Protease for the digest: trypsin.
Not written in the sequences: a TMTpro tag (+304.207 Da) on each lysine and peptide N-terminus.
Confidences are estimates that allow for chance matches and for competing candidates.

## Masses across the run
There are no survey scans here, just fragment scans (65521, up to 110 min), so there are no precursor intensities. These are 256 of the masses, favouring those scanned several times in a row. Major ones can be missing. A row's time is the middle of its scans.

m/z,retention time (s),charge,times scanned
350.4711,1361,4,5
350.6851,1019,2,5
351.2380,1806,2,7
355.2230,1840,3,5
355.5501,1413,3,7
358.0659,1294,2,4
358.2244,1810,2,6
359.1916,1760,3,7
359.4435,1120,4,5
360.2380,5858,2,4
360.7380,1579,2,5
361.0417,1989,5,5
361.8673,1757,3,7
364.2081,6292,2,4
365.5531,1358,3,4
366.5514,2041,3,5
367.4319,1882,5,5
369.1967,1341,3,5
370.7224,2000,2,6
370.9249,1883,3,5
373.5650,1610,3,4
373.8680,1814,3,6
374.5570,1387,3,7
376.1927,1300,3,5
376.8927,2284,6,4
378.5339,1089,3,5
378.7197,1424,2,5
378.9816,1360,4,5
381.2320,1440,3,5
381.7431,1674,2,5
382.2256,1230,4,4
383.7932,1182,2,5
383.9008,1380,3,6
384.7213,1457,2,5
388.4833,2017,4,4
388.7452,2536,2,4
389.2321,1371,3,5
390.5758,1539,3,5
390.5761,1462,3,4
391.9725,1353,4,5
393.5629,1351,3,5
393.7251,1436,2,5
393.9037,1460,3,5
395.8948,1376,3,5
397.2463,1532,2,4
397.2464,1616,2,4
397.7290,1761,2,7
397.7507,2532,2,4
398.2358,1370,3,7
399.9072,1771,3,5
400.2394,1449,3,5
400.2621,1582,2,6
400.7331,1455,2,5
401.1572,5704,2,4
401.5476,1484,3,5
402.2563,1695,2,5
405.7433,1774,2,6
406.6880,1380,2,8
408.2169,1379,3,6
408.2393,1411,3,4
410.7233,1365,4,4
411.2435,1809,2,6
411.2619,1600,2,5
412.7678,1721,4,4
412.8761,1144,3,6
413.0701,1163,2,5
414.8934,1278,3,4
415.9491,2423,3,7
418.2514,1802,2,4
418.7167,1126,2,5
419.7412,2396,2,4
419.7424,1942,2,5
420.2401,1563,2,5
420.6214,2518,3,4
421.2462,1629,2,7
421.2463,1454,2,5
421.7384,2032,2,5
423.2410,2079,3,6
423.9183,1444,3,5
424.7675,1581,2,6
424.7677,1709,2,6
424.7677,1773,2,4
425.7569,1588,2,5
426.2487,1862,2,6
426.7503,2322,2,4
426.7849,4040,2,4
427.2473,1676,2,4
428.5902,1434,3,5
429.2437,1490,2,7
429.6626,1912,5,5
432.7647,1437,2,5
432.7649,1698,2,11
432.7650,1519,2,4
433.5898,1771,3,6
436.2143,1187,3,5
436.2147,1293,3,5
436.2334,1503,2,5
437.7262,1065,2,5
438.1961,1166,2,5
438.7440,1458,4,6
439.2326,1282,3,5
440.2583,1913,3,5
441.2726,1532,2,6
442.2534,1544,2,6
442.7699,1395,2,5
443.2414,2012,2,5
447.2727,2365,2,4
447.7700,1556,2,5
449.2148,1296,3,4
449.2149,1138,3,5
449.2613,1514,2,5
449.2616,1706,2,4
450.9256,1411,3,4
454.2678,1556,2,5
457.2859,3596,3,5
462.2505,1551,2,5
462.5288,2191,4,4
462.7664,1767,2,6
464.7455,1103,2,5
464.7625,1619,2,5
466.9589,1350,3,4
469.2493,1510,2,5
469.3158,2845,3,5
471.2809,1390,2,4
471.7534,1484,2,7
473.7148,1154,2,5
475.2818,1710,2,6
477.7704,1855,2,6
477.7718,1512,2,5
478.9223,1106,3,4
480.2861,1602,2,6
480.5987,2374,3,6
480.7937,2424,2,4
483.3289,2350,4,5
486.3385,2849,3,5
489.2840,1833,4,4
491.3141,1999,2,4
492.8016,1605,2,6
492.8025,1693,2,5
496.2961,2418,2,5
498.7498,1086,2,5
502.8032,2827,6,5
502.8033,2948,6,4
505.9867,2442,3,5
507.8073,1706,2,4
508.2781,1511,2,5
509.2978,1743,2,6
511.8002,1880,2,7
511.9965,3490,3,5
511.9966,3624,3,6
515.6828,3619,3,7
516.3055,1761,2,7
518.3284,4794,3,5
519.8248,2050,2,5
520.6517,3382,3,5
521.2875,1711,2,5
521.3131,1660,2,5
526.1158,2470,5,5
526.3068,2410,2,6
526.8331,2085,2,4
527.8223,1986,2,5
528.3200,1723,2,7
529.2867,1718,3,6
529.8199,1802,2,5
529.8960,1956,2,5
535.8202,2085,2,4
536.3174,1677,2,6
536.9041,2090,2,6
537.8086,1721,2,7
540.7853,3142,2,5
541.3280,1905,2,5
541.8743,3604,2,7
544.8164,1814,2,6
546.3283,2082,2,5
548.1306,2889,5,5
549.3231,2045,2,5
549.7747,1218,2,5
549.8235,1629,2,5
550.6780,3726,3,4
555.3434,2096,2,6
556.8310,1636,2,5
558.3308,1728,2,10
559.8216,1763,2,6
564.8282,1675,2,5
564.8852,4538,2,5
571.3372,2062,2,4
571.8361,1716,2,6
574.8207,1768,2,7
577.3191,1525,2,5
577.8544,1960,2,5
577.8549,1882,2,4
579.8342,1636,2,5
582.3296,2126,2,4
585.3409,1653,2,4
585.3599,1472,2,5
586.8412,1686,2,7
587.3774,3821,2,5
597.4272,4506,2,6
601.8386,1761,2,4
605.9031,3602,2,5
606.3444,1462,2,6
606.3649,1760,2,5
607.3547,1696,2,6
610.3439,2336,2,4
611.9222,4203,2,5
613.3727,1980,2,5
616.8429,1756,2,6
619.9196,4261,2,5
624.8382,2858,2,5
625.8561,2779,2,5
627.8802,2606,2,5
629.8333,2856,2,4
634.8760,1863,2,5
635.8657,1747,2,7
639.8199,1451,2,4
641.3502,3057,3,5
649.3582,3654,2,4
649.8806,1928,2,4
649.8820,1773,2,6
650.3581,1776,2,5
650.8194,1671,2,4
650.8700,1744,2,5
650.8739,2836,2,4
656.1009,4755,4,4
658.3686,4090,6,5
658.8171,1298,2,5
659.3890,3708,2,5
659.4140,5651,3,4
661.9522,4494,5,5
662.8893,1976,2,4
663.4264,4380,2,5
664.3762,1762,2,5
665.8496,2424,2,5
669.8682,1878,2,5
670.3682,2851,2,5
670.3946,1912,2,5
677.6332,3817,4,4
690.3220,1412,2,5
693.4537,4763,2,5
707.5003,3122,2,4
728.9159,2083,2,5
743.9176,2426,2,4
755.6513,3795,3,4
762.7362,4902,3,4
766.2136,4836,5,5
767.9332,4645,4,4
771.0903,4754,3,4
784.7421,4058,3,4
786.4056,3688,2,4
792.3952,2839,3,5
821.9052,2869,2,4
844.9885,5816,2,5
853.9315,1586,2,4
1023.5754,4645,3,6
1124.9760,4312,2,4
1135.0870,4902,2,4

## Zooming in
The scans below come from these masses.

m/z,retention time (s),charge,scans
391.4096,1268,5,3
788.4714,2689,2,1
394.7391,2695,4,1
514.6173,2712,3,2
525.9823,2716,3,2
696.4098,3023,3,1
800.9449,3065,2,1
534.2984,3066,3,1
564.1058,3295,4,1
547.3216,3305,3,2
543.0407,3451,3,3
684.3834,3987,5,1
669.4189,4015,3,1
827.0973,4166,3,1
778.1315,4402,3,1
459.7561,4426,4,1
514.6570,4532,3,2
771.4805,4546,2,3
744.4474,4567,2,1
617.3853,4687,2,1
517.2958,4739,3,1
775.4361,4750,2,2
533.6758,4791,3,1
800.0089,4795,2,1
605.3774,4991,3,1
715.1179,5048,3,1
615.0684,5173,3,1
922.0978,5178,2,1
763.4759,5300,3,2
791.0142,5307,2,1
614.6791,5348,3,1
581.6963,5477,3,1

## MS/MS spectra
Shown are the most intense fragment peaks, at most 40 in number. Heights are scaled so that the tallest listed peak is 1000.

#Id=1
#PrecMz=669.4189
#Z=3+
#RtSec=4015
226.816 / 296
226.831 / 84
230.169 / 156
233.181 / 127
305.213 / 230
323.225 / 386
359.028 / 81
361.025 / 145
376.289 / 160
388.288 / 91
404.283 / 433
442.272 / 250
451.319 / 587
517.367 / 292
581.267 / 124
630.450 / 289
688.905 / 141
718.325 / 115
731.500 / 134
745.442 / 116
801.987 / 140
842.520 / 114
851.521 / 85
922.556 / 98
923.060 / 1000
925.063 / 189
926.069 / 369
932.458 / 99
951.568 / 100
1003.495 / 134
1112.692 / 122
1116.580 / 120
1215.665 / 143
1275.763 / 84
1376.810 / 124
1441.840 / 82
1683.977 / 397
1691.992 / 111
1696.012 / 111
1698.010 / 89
Match: not identified

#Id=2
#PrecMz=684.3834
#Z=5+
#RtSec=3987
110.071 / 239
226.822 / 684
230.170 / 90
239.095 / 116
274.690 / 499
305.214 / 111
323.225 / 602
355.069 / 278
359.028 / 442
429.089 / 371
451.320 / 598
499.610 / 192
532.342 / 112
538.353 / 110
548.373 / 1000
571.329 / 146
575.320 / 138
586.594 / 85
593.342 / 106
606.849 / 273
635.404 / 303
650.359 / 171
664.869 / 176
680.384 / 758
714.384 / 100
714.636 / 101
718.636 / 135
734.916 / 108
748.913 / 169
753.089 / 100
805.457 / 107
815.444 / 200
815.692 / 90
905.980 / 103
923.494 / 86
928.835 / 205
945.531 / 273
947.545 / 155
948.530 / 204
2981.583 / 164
Match: unidentified

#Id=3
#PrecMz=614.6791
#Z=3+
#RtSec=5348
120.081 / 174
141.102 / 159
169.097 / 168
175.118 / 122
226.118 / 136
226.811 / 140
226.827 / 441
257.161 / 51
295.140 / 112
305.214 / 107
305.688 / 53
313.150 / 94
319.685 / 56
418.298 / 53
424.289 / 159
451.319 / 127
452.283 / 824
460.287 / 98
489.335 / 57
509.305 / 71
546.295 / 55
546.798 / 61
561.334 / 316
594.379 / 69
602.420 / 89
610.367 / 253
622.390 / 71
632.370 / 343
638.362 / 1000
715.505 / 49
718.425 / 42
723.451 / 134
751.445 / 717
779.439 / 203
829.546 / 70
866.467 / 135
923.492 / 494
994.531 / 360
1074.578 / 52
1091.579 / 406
Match: FWLPAGSFATSVVR
How sure: very high, 99%
Ion assignments:
F immonium 120.081
internal-PA-28 141.102
internal-PA 169.097
y(1) 175.118
internal-PAG 226.118
y(2)-17 257.161
intact tag 305.214
internal-PAGS 313.150
a(1) 424.289
b(1) 452.283
y(4) 460.287
y(11)^2 546.295
y(11)^2 M+1 546.798
y(5) 561.334
a(2) 610.367
y(6) 632.370
b(2) 638.362
a(3) 723.451
b(3) 751.445
y(7) 779.439
y(8) 866.467
y(9) 923.492
y(10) 994.531
y(11) 1091.579

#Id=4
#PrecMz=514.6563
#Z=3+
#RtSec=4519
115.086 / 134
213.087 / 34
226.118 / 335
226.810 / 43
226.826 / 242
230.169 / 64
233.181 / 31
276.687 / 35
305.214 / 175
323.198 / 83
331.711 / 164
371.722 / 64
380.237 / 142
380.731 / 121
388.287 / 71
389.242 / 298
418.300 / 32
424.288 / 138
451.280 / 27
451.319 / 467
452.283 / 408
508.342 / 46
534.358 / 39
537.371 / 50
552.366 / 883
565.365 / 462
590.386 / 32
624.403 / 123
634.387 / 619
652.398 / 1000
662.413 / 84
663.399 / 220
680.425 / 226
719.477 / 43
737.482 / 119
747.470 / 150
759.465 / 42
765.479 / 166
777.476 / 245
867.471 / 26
Match: FLSIPQTK
How sure: very high, 99%
Ion assignments:
internal-PQ 226.118
y(2)^2 276.687
intact tag 305.214
y(3)-18^2 331.711
y(4)-18^2 380.237
y(4)-17^2 380.731
y(4)^2 389.242
a(1) 424.288
y(1) 451.319
b(1) 452.283
y(2)-18 534.358
a(2) 537.371
y(2) 552.366
b(2) 565.365
a(3) 624.403
b(3)-18 634.387
b(3) 652.398
y(3)-18 662.413
y(3)-17 663.399
y(3) 680.425
a(4) 737.482
b(4)-18 747.470
y(4)-18 759.465
b(4) 765.479
y(4) 777.476

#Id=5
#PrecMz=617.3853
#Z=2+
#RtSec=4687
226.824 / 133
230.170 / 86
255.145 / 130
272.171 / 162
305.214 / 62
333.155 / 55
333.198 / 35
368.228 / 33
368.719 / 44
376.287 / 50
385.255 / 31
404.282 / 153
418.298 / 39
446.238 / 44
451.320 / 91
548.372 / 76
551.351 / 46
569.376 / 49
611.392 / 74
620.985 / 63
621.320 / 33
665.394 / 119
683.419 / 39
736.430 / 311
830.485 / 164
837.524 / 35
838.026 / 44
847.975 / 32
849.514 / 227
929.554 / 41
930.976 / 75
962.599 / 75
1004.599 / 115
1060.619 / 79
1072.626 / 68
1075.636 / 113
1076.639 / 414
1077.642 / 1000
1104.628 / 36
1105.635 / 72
Match: VFNAIIPR
How sure: very high, 99%
Ion assignments:
y(2)-17 255.145
y(2) 272.171
intact tag 305.214
internal-FNA 333.155
y(3)-17 368.228
a(1) 376.287
y(3) 385.255
b(1) 404.282
internal-FNAI 446.238
b(2) 551.351
y(5) 569.376
b(3) 665.394
y(6) 683.419
b(4) 736.430
y(7) 830.485
b(5) 849.514
b(6) 962.599

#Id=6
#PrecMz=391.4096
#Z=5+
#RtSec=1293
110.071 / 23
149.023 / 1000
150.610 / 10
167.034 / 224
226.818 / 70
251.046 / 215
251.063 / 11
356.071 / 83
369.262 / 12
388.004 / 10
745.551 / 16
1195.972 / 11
Match: unidentified

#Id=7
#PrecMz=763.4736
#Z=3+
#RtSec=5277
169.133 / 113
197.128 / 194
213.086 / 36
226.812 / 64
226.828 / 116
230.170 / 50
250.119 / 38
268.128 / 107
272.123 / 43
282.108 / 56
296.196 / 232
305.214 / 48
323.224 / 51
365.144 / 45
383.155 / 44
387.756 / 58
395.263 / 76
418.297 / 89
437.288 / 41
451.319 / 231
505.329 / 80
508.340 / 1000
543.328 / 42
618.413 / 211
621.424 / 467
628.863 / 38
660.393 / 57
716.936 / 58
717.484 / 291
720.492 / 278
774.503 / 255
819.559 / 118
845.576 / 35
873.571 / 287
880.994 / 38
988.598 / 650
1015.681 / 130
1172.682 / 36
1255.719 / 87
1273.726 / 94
Match: LSLVGVDPSTPVVVLGK
How sure: very high, 99%
Ion assignments:
internal-PV-28 169.133
internal-PV 197.128
internal-DP 213.086
internal-GVD 272.123
internal-PVV 296.196
intact tag 305.214
internal-PVVV 395.263
b(1) 418.297
y(1) 451.319
b(2) 505.329
y(2) 508.340
b(3) 618.413
y(3) 621.424
b(4) 717.484
y(4) 720.492
b(5) 774.503
y(5) 819.559
a(6) 845.576
b(6) 873.571
b(7) 988.598
y(7) 1015.681
b(9) 1172.682
b(10)-18 1255.719
b(10) 1273.726

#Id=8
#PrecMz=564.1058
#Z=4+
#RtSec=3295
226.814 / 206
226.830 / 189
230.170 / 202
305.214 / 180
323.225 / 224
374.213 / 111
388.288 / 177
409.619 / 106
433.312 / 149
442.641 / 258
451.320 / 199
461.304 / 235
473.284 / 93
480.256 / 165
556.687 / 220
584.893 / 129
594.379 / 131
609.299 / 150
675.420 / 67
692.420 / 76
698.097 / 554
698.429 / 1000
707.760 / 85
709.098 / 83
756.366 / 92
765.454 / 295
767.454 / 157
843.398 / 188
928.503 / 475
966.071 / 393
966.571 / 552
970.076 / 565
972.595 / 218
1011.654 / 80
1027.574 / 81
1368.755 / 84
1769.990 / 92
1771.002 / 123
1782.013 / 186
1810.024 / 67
Match: KGKVPMNIVAQR
How sure: high, 90%
Ion assignments:
intact tag 305.214
y(3) 374.213
b(3)^3 409.619
b(4)^3 442.641
y(4) 473.284
b(7)^3 556.687
b(8)^3 594.379
y(8) 928.503
y(9) 1027.574

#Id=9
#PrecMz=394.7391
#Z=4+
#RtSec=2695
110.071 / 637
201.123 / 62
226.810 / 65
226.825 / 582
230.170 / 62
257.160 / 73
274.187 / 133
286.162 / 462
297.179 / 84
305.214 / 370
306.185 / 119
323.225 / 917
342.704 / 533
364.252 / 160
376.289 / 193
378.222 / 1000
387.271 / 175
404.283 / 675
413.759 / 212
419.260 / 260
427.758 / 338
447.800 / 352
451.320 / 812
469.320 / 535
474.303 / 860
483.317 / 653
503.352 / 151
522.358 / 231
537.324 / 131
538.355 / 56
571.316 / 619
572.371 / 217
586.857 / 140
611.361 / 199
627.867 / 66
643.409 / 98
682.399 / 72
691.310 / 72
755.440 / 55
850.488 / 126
Match: EHIAVAEAK
How sure: very high, 99%
Ion assignments:
H immonium 110.071
b(2)^2 286.162
intact tag 305.214
b(3)^2 342.704
b(4)^2 378.222
b(5)^2 427.758
y(1) 451.320
y(2) 522.358
b(2) 571.316
b(4) 755.440

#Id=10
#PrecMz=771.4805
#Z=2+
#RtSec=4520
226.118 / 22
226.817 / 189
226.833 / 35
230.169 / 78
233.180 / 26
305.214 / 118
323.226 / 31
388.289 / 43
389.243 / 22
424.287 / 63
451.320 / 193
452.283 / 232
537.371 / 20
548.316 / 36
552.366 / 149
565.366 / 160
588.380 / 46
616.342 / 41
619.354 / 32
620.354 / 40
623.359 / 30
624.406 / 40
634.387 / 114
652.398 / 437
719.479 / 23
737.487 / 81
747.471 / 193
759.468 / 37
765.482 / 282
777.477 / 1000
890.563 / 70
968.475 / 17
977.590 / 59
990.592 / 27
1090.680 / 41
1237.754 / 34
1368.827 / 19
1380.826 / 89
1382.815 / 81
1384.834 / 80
Same neutral mass as scan 4, in a different charge state and at about the same time. Shared peaks include scan 4's b(1), b(2), b(3), b(4), y(1), y(2), y(4) and y(4)^2.
Match: FLSIPQTK
How sure: very high, 99%
Ion assignments:
internal-PQ 226.118
intact tag 305.214
y(4)^2 389.243
a(1) 424.287
y(1) 451.320
b(1) 452.283
a(2) 537.371
y(2) 552.366
b(2) 565.366
a(3) 624.406
b(3)-18 634.387
b(3) 652.398
a(4) 737.487
b(4)-18 747.471
y(4)-18 759.468
b(4) 765.482
y(4) 777.477
y(5) 890.563
y(6) 977.590
b(6) 990.592
y(7) 1090.680

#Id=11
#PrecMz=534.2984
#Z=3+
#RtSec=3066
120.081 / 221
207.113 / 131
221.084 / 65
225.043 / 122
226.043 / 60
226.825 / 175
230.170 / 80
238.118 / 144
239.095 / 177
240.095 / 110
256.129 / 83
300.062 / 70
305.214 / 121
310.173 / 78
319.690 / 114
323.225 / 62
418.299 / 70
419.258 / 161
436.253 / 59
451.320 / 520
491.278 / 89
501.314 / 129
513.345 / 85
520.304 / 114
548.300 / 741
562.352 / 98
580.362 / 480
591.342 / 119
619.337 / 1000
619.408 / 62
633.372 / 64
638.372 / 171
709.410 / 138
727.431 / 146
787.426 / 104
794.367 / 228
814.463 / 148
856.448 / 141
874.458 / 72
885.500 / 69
Match: NEAPASFEK
How sure: very high, 99%
Ion assignments:
F immonium 120.081
internal-PAS-18 238.118
internal-PAS 256.129
intact tag 305.214
b(1) 419.258
y(1) 451.320
a(2) 520.304
b(2) 548.300
y(2)-18 562.352
y(2) 580.362
a(3) 591.342
b(3) 619.337
y(3) 727.431
b(5) 787.426
y(4) 814.463
b(6)-18 856.448
b(6) 874.458
y(5) 885.500
Likely also present: MNEDVAHNVLR [z=3] - y(4) 501.314, y(5) 638.372, y(6) 709.410, b(4) 794.367

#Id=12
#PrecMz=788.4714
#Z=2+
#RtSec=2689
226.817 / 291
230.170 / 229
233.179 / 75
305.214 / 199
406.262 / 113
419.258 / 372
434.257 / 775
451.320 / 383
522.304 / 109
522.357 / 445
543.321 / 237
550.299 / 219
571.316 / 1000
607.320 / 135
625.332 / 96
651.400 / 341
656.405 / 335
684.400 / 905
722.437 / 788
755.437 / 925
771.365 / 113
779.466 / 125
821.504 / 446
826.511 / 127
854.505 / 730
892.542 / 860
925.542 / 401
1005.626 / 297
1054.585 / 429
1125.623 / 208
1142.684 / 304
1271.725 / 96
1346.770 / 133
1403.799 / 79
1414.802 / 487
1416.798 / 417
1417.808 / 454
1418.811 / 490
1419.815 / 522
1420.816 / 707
Same neutral mass as scan 9, in a different charge state and at about the same time. The peaks in common include that scan's b(2), b(4), y(1) and y(2).
Match: EHIAVAEAK
How sure: very high, 99%
Ion assignments:
intact tag 305.214
a(1) 406.262
b(1) 434.257
y(1) 451.320
y(2) 522.357
a(2) 543.321
b(2) 571.316
y(3) 651.400
a(3) 656.405
b(3) 684.400
y(4) 722.437
b(4) 755.437
precursor-18^2 779.466
y(5) 821.504
a(5) 826.511
b(5) 854.505
y(6) 892.542
b(6) 925.542
y(7) 1005.626
b(7) 1054.585
b(8) 1125.623
y(8) 1142.684

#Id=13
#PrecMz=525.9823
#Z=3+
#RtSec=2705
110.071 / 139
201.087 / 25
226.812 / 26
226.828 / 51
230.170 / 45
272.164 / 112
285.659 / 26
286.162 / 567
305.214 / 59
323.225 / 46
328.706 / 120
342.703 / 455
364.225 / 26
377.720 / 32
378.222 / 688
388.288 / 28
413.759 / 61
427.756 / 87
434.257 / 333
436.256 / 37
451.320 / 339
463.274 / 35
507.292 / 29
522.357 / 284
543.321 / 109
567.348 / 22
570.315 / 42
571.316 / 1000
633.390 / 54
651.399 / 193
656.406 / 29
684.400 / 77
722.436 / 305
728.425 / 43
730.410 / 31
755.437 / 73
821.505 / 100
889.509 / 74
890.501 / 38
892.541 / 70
The same neutral mass as scan 9, at another charge and at about the same time. Shared peaks include scan 9's b(2), b(2)^2, b(3)^2, b(4), b(4)^2, b(5)^2, y(1) and y(2).
Match: EHIAVAEAK
How sure: very high, 99%
Ion assignments:
H immonium 110.071
internal-AE 201.087
b(2)^2 286.162
intact tag 305.214
b(3)^2 342.703
b(4)^2 378.222
b(5)^2 427.756
b(1) 434.257
y(1) 451.320
b(6)^2 463.274
y(2) 522.357
a(2) 543.321
b(2) 571.316
y(3)-18 633.390
y(3) 651.399
a(3) 656.406
b(3) 684.400
y(4) 722.436
b(4) 755.437
y(5) 821.505
y(6) 892.541

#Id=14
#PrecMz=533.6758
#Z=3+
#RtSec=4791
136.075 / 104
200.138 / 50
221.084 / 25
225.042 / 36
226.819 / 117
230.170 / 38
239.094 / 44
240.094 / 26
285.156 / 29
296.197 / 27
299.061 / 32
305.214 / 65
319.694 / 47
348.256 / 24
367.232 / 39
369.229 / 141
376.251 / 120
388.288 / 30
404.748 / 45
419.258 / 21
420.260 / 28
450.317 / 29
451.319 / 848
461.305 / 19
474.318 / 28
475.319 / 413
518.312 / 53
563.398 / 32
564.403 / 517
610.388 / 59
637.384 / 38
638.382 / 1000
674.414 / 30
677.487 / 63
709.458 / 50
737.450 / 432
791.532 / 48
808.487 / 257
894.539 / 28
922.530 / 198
Match: AVYVANLIK
How sure: very high, 99%
Ion assignments:
Y immonium 136.075
internal-VAN 285.156
intact tag 305.214
a(1) 348.256
b(1) 376.251
y(1) 451.319
b(2) 475.319
y(2) 564.403
a(3) 610.388
b(3) 638.382
y(3) 677.487
a(4) 709.458
b(4) 737.450
y(4) 791.532
b(5) 808.487
a(6) 894.539
b(6) 922.530

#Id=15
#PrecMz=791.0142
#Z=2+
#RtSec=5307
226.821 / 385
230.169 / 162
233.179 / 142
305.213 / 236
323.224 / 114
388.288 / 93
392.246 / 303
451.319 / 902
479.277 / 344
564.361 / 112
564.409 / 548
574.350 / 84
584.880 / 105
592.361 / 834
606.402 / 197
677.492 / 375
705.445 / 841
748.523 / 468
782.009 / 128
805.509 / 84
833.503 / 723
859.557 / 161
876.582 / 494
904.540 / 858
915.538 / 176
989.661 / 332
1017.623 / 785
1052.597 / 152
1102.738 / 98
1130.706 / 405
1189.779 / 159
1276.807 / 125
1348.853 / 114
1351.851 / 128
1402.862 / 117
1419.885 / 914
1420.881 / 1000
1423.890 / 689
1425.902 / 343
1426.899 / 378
Match: SSLIQALLK
How sure: very high, 99%
Ion assignments:
intact tag 305.213
b(1) 392.246
y(1) 451.319
b(2) 479.277
a(3) 564.361
b(3)-18 574.350
b(3) 592.361
y(3) 677.492
b(4) 705.445
y(4) 748.523
precursor-18^2 782.009
a(5) 805.509
b(5) 833.503
y(5)-17 859.557
y(5) 876.582
b(6) 904.540
y(6) 989.661
b(7) 1017.623
b(8) 1130.706
y(8) 1189.779

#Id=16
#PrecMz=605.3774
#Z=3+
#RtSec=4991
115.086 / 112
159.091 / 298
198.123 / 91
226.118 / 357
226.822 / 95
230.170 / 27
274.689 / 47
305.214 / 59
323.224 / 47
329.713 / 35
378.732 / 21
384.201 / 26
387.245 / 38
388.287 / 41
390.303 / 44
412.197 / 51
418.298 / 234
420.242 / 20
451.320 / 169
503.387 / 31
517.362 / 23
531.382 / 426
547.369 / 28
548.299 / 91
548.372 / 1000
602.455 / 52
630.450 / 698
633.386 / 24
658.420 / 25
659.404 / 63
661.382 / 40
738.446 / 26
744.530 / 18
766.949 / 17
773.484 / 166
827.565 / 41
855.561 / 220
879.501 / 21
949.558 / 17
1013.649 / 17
Match: LIVPQWPQPK
How sure: very high, 99%
Ion assignments:
W immonium 159.091
internal-PQ-28 198.123
internal-PQ 226.118
y(2)^2 274.689
intact tag 305.214
y(4)-17^2 378.732
y(4)^2 387.245
a(1) 390.303
internal-PQW 412.197
b(1) 418.298
y(1) 451.320
a(2) 503.387
b(2) 531.382
y(2) 548.372
a(3) 602.455
b(3) 630.450
y(3)-18 658.420
y(3)-17 659.404
y(4) 773.484
a(5) 827.565
b(5) 855.561

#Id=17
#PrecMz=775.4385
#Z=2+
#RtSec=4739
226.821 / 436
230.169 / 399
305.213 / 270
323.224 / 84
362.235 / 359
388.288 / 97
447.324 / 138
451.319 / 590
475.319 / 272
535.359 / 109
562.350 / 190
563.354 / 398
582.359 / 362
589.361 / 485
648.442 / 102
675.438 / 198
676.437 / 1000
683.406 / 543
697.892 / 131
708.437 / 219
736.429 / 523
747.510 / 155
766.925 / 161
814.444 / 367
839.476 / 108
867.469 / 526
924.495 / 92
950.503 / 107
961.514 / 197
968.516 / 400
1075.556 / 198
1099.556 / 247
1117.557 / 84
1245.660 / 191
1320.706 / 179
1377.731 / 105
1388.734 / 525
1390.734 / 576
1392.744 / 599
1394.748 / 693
Match: GLNFMTMK
How sure: very high, 99%
Ion assignments:
intact tag 305.213
b(1) 362.235
a(2) 447.324
y(1) 451.319
b(2) 475.319
y(2) 582.359
b(3) 589.361
y(3) 683.406
a(4) 708.437
b(4) 736.429
precursor-17^2 766.925
y(4) 814.444
a(5) 839.476
b(5) 867.469
b(6)-18 950.503
y(5) 961.514
b(6) 968.516
y(6) 1075.556
b(7) 1099.556

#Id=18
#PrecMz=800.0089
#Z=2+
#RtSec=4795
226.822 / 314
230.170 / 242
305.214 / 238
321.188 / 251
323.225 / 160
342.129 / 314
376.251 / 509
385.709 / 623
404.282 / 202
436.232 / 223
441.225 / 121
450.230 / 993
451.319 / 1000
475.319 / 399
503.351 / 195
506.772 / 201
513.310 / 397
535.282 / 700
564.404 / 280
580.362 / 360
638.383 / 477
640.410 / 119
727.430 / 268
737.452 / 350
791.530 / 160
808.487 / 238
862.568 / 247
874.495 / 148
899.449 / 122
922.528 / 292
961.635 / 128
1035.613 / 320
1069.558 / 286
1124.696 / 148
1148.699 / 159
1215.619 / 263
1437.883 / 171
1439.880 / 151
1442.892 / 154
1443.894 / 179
Same neutral mass as scan 14, at another charge and at about the same time. Shared peaks include scan 14's b(2), b(3), b(4), b(5), b(6), y(1), y(2) and y(4).
Match: AVYVANLIK
How sure: very high, 99%
Ion assignments:
intact tag 305.214
b(1) 376.251
y(1) 451.319
b(2) 475.319
y(2) 564.404
b(3) 638.383
b(4) 737.452
y(4) 791.530
b(5) 808.487
y(5) 862.568
b(6) 922.528
y(6) 961.635
b(7) 1035.613
y(7) 1124.696
b(8) 1148.699
Likely also present: AHQEELGIPEDFFEK [z=3] - b(2) 513.310, y(2) 580.362, y(3) 727.430, y(4) 874.495, b(5) 899.449, b(7) 1069.558, y(7) 1215.619

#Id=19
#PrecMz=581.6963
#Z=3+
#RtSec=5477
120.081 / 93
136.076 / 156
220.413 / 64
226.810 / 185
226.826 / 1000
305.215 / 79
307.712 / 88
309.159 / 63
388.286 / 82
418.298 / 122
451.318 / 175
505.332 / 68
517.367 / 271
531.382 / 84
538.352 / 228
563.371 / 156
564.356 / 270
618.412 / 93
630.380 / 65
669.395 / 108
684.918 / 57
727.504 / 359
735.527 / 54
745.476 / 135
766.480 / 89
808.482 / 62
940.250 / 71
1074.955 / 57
Match: IVPLIAYMSK
How sure: high, 95%
Ion assignments:
Y immonium 136.076
intact tag 305.215
b(1) 418.298
y(1) 451.318
b(2) 517.367
y(2) 538.352
y(3) 669.395
b(4) 727.504

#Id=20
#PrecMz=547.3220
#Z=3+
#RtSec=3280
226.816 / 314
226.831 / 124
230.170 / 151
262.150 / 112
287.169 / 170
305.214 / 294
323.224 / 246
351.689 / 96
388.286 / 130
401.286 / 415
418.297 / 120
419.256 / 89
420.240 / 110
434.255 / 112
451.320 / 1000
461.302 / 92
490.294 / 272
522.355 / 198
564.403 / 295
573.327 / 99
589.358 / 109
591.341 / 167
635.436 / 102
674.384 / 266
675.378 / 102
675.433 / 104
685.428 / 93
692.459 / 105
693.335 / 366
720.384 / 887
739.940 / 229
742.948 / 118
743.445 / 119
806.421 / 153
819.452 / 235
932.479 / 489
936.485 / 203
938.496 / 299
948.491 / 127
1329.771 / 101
Match: NATEVEQLK
How sure: very high, 99%
Ion assignments:
intact tag 305.214
b(1) 419.256
y(1) 451.320
b(2) 490.294
y(2) 564.403
b(3)-18 573.327
b(3) 591.341
y(3)-17 675.433
y(3) 692.459
b(4) 720.384
b(5) 819.452
b(6) 948.491

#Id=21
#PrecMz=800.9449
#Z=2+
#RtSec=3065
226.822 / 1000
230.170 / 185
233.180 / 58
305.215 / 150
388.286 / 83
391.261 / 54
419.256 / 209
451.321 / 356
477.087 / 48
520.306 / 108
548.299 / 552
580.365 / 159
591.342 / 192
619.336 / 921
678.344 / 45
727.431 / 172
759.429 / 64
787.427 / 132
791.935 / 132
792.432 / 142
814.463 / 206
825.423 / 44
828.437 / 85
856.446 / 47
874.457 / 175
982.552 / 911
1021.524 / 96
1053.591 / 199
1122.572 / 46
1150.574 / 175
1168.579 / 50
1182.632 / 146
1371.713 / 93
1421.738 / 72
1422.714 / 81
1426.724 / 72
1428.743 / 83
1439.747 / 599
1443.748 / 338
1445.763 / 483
Same neutral mass as scan 11, in a different charge state and at about the same time. Recurring here: scan 11's b(2), b(3), b(5), b(6), y(1), y(2), y(3) and y(4).
Match: NEAPASFEK
How sure: very high, 99%
Ion assignments:
intact tag 305.215
a(1) 391.261
b(1) 419.256
y(1) 451.321
a(2) 520.306
b(2) 548.299
y(2) 580.365
a(3) 591.342
b(3) 619.336
y(3) 727.431
a(5) 759.429
b(5) 787.427
precursor-18^2 791.935
precursor-17^2 792.432
y(4) 814.463
b(6)-18 856.446
b(6) 874.457
y(6) 982.552
b(7) 1021.524
y(7) 1053.591
a(8) 1122.572
b(8) 1150.574
y(8) 1182.632

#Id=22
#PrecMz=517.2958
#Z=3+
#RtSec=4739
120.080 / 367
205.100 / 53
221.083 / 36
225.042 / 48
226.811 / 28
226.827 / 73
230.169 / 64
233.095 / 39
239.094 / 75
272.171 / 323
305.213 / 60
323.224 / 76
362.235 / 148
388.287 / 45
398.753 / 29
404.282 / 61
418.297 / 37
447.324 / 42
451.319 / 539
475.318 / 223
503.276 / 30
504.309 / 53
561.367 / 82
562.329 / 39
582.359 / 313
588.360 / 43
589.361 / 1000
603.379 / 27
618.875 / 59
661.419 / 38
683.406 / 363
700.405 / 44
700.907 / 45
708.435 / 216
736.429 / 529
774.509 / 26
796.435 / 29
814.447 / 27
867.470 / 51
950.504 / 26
The same neutral mass as scan 17, in a different charge state and at about the same time. The peaks in common include that scan's b(2), b(3), b(4), b(5), y(1), y(2), y(3) and y(4).
Match: GLNFMTMK
How sure: very high, 99%
Ion assignments:
F immonium 120.080
internal-MT-28 205.100
internal-MT 233.095
intact tag 305.213
b(1) 362.235
a(2) 447.324
y(1) 451.319
b(2) 475.318
a(3) 561.367
y(2) 582.359
b(3) 589.361
y(3) 683.406
a(4) 708.435
b(4) 736.429
y(4)-18 796.435
y(4) 814.447
b(5) 867.470
b(6)-18 950.504

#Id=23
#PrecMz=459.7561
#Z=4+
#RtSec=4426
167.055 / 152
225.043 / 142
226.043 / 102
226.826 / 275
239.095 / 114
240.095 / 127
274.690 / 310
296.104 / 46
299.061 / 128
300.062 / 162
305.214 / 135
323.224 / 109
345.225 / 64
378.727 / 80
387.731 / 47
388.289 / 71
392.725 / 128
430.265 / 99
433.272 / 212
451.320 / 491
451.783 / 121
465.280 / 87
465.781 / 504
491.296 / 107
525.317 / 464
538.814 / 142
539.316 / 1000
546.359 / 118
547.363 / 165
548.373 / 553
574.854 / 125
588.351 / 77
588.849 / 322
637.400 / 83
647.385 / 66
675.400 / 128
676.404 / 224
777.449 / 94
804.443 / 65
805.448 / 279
Match: WVGHFMHWK
How sure: high, 90%
Ion assignments:
intact tag 305.214
y(3)^2 387.731
b(4)^2 392.725
y(1) 451.320
b(1) 491.296
y(2) 637.400
b(3) 647.385

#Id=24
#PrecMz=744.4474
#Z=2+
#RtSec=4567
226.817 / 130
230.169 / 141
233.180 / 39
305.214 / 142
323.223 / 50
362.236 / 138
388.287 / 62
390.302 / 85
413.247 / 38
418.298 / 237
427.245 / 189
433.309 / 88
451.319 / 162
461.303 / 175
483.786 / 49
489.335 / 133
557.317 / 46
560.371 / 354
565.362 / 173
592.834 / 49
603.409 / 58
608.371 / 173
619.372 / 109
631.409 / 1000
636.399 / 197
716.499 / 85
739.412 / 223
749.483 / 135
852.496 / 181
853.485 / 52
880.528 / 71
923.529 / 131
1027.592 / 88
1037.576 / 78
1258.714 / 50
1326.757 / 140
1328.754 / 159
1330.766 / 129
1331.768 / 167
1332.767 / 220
Match: GVFMLANK
How sure: very high, 99%
Ion assignments:
intact tag 305.214
b(1) 362.236
a(2) 433.309
y(1) 451.319
b(2) 461.303
y(2) 565.362
b(3) 608.371
y(3)-17 619.372
y(3) 636.399
b(4) 739.412
y(4) 749.483
b(5) 852.496
y(5) 880.528
b(6) 923.529
y(6) 1027.592
b(7) 1037.576

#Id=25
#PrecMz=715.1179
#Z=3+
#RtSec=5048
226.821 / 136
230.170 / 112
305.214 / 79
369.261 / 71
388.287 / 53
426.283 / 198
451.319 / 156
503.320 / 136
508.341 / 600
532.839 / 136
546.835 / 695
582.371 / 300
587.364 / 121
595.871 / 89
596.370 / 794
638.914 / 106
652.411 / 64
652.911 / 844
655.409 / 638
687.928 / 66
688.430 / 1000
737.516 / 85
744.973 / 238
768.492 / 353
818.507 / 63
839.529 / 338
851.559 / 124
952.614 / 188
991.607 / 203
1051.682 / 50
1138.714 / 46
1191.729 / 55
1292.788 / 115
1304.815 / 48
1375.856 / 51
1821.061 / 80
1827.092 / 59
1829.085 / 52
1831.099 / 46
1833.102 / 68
Match: KNPGSVLALFGK
How sure: very high, 99%
Ion assignments:
intact tag 305.214
b(1)^2 369.261
b(2)^2 426.283
y(1) 451.319
b(4)^2 503.320
y(2) 508.341
b(5)^2 546.835
b(6)-18^2 587.364
b(6)^2 596.370
b(7)^2 652.911
y(3) 655.409
b(8)^2 688.430
b(1) 737.516
b(9)^2 744.973
y(4) 768.492
b(10)^2 818.507
y(5) 839.529
b(2) 851.559
y(6) 952.614
y(7) 1051.682
y(8) 1138.714
b(6) 1191.729
y(10) 1292.788
b(7) 1304.815
b(8) 1375.856

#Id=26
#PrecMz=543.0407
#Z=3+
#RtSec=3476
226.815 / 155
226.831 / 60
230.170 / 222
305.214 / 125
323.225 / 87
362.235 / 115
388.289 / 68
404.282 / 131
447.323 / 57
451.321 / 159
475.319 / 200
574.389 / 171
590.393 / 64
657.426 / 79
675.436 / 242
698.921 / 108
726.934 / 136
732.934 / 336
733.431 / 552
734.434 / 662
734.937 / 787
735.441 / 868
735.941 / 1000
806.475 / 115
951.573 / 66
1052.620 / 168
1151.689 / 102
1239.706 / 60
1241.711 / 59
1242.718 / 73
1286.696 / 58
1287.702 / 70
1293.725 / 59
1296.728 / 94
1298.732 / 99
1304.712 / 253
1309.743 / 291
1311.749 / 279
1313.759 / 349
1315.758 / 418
Match: unassigned
Some peaks fit a peptide that may have been co-isolated: GLVTMVNKR [z=3] - b(2) 475.319, b(3) 574.389, b(4) 675.436, b(5) 806.475, y(5) 951.573, y(6) 1052.620, y(7) 1151.689

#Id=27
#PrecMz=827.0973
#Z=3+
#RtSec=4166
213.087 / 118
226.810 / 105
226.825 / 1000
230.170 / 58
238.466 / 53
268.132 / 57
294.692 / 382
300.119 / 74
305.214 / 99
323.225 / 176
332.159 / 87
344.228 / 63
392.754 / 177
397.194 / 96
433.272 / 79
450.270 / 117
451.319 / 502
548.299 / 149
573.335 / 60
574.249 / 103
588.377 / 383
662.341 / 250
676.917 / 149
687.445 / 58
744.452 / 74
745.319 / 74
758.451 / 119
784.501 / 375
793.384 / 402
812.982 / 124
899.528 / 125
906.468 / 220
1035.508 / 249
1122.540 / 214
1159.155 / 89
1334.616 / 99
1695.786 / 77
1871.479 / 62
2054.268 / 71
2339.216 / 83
Match: QDNMIESPDFVDPVHK
How sure: very high, 99%
Ion assignments:
internal-PD 213.087
y(2)^2 294.692
internal-SPD 300.119
intact tag 305.214
y(3)^2 344.228
y(4)^2 392.754
b(1) 433.272
y(5)^2 450.270
y(1) 451.319
b(2) 548.299
y(7)^2 573.335
internal-PDFVD 574.249
y(2) 588.377
b(3) 662.341
y(3) 687.445
y(4) 784.501
b(4) 793.384
y(5) 899.528
b(5) 906.468
b(6) 1035.508
b(7) 1122.540
b(9) 1334.616
b(12) 1695.786

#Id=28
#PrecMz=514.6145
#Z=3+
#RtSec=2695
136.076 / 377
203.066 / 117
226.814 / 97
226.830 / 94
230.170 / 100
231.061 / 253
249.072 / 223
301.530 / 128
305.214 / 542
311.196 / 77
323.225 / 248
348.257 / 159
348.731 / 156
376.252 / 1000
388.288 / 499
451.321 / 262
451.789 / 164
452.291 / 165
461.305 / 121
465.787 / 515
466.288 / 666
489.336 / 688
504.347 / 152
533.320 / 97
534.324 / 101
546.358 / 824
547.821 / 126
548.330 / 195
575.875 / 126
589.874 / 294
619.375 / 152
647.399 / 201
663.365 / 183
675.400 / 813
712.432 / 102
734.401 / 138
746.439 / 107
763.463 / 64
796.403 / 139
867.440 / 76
Match: AIGEAKDDD
How sure: very high, 99%
Ion assignments:
y(2)-18 231.061
y(2) 249.072
intact tag 305.214
a(1) 348.257
b(1) 376.252
b(2) 489.336
internal-AK 504.347
b(3) 546.358
b(6)^2 589.874
internal-AKD 619.375
internal-KDD 663.365
b(4) 675.400
internal-AKDD 734.401
b(5) 746.439
y(4) 796.403
y(5) 867.440

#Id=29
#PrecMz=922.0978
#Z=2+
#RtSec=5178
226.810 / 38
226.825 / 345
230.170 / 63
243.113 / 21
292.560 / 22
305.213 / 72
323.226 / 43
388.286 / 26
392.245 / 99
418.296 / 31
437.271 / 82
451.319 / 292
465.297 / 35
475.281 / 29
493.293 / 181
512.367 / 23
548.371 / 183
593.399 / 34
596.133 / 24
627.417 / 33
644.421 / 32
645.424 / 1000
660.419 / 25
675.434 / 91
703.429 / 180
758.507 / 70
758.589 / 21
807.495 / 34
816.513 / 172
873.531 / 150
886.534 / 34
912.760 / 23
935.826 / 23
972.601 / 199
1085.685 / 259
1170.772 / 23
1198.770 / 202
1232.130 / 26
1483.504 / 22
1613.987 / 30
Match: STPIIGVLIPPK
How sure: very high, 99%
Ion assignments:
intact tag 305.213
b(1) 392.245
y(1) 451.319
a(2) 465.297
b(2)-18 475.281
b(2) 493.293
y(2) 548.371
internal-PIIGVL 593.399
y(3)-18 627.417
y(3) 645.424
a(4) 675.434
b(4) 703.429
y(4) 758.507
b(5) 816.513
b(6) 873.531
b(7) 972.601
b(8) 1085.685
a(9) 1170.772
b(9) 1198.770

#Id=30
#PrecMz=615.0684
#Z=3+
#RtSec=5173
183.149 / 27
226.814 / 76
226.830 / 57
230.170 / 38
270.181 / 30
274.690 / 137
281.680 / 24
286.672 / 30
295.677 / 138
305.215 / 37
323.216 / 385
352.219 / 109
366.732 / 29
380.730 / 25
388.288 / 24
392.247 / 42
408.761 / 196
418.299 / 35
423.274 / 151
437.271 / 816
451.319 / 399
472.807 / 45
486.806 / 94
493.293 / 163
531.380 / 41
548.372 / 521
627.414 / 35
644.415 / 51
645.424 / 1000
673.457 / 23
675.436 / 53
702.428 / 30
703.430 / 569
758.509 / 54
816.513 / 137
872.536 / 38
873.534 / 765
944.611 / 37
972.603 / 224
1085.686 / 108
Same neutral mass as scan 29, at another charge and at about the same time. Shared peaks include that scan's b(5), b(6), b(7), b(8), y(1), y(2), y(3) and y(4).
Match: STPIIGVLIPPK
How sure: very high, 99%
Ion assignments:
internal-IGV 270.181
y(2)^2 274.690
intact tag 305.215
y(3)^2 323.216
b(1) 392.247
y(1) 451.319
b(2) 493.293
y(2) 548.372
y(3)-18 627.414
y(3) 645.424
a(4) 675.436
b(4) 703.430
y(4) 758.509
b(5) 816.513
b(6) 873.534
a(7) 944.611
b(7) 972.603
b(8) 1085.686

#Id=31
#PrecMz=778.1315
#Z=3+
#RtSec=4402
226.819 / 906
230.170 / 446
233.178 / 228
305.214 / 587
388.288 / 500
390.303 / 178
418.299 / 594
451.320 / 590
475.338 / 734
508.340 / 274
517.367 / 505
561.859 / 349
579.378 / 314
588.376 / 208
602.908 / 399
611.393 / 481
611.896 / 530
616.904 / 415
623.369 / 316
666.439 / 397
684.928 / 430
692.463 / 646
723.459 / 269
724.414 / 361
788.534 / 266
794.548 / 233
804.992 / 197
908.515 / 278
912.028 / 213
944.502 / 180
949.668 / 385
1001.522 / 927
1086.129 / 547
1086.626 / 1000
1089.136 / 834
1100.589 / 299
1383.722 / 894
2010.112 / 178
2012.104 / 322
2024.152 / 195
Match: LVKPWVGGYTGKD
How sure: very high, 99%
Ion assignments:
intact tag 305.214
a(1) 390.303
b(1) 418.299
b(3)^2 475.338
b(2) 517.367
b(5)^2 616.904
y(3) 623.369
b(6)^2 666.439
b(8)^2 723.459
y(4) 724.414
b(9)^2 804.992
y(11)^2 908.515
y(6) 944.502
b(3) 949.668
y(7) 1001.522
y(8) 1100.589
y(10) 1383.722

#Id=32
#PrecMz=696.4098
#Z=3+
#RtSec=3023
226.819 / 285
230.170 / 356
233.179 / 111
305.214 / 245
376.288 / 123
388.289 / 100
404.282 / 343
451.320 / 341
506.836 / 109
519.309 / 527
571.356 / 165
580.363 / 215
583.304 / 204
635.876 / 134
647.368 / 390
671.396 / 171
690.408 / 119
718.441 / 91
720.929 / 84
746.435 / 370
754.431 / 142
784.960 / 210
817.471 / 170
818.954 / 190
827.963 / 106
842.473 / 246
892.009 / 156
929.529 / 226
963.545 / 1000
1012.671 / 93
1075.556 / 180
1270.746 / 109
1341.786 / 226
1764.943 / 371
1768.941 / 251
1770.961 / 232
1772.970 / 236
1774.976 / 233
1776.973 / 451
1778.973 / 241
Match: VDQVAEEKEK
How sure: very high, 99%
Ion assignments:
intact tag 305.214
a(1) 376.288
b(1) 404.282
y(1) 451.320
y(3)^2 506.836
b(2) 519.309
y(4)^2 571.356
y(2) 580.363
y(5)^2 635.876
b(3) 647.368
y(6)^2 671.396
precursor-18^3 690.408
a(4) 718.441
y(7)^2 720.929
b(4) 746.435
b(8)^2 754.431
y(8)^2 784.960
b(5) 817.471
b(9)^2 818.954
y(9)^2 842.473
y(3) 1012.671
b(7) 1075.556
y(5) 1270.746
y(6) 1341.786

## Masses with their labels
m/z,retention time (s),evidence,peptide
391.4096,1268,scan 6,unassigned
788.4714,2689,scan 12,EHIAVAEAK
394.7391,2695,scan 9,EHIAVAEAK
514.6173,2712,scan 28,AIGEAKDDD
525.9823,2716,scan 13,EHIAVAEAK
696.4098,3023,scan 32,VDQVAEEKEK
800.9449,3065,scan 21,NEAPASFEK
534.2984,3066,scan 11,NEAPASFEK
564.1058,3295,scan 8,KGKVPMNIVAQR
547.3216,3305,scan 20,NATEVEQLK
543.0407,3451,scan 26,unassigned
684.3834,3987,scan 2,unassigned
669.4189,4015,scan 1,unassigned
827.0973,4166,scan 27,QDNMIESPDFVDPVHK
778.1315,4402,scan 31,LVKPWVGGYTGKD
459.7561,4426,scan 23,WVGHFMHWK
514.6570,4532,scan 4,FLSIPQTK
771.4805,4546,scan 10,FLSIPQTK
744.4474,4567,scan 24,GVFMLANK
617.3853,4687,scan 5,VFNAIIPR
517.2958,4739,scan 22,GLNFMTMK
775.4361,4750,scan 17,GLNFMTMK
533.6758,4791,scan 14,AVYVANLIK
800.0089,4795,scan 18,AVYVANLIK
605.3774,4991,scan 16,LIVPQWPQPK
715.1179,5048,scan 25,KNPGSVLALFGK
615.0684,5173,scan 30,STPIIGVLIPPK
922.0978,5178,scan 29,STPIIGVLIPPK
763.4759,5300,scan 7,LSLVGVDPSTPVVVLGK
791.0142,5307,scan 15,SSLIQALLK
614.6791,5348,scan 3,FWLPAGSFATSVVR
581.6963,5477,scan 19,IVPLIAYMSK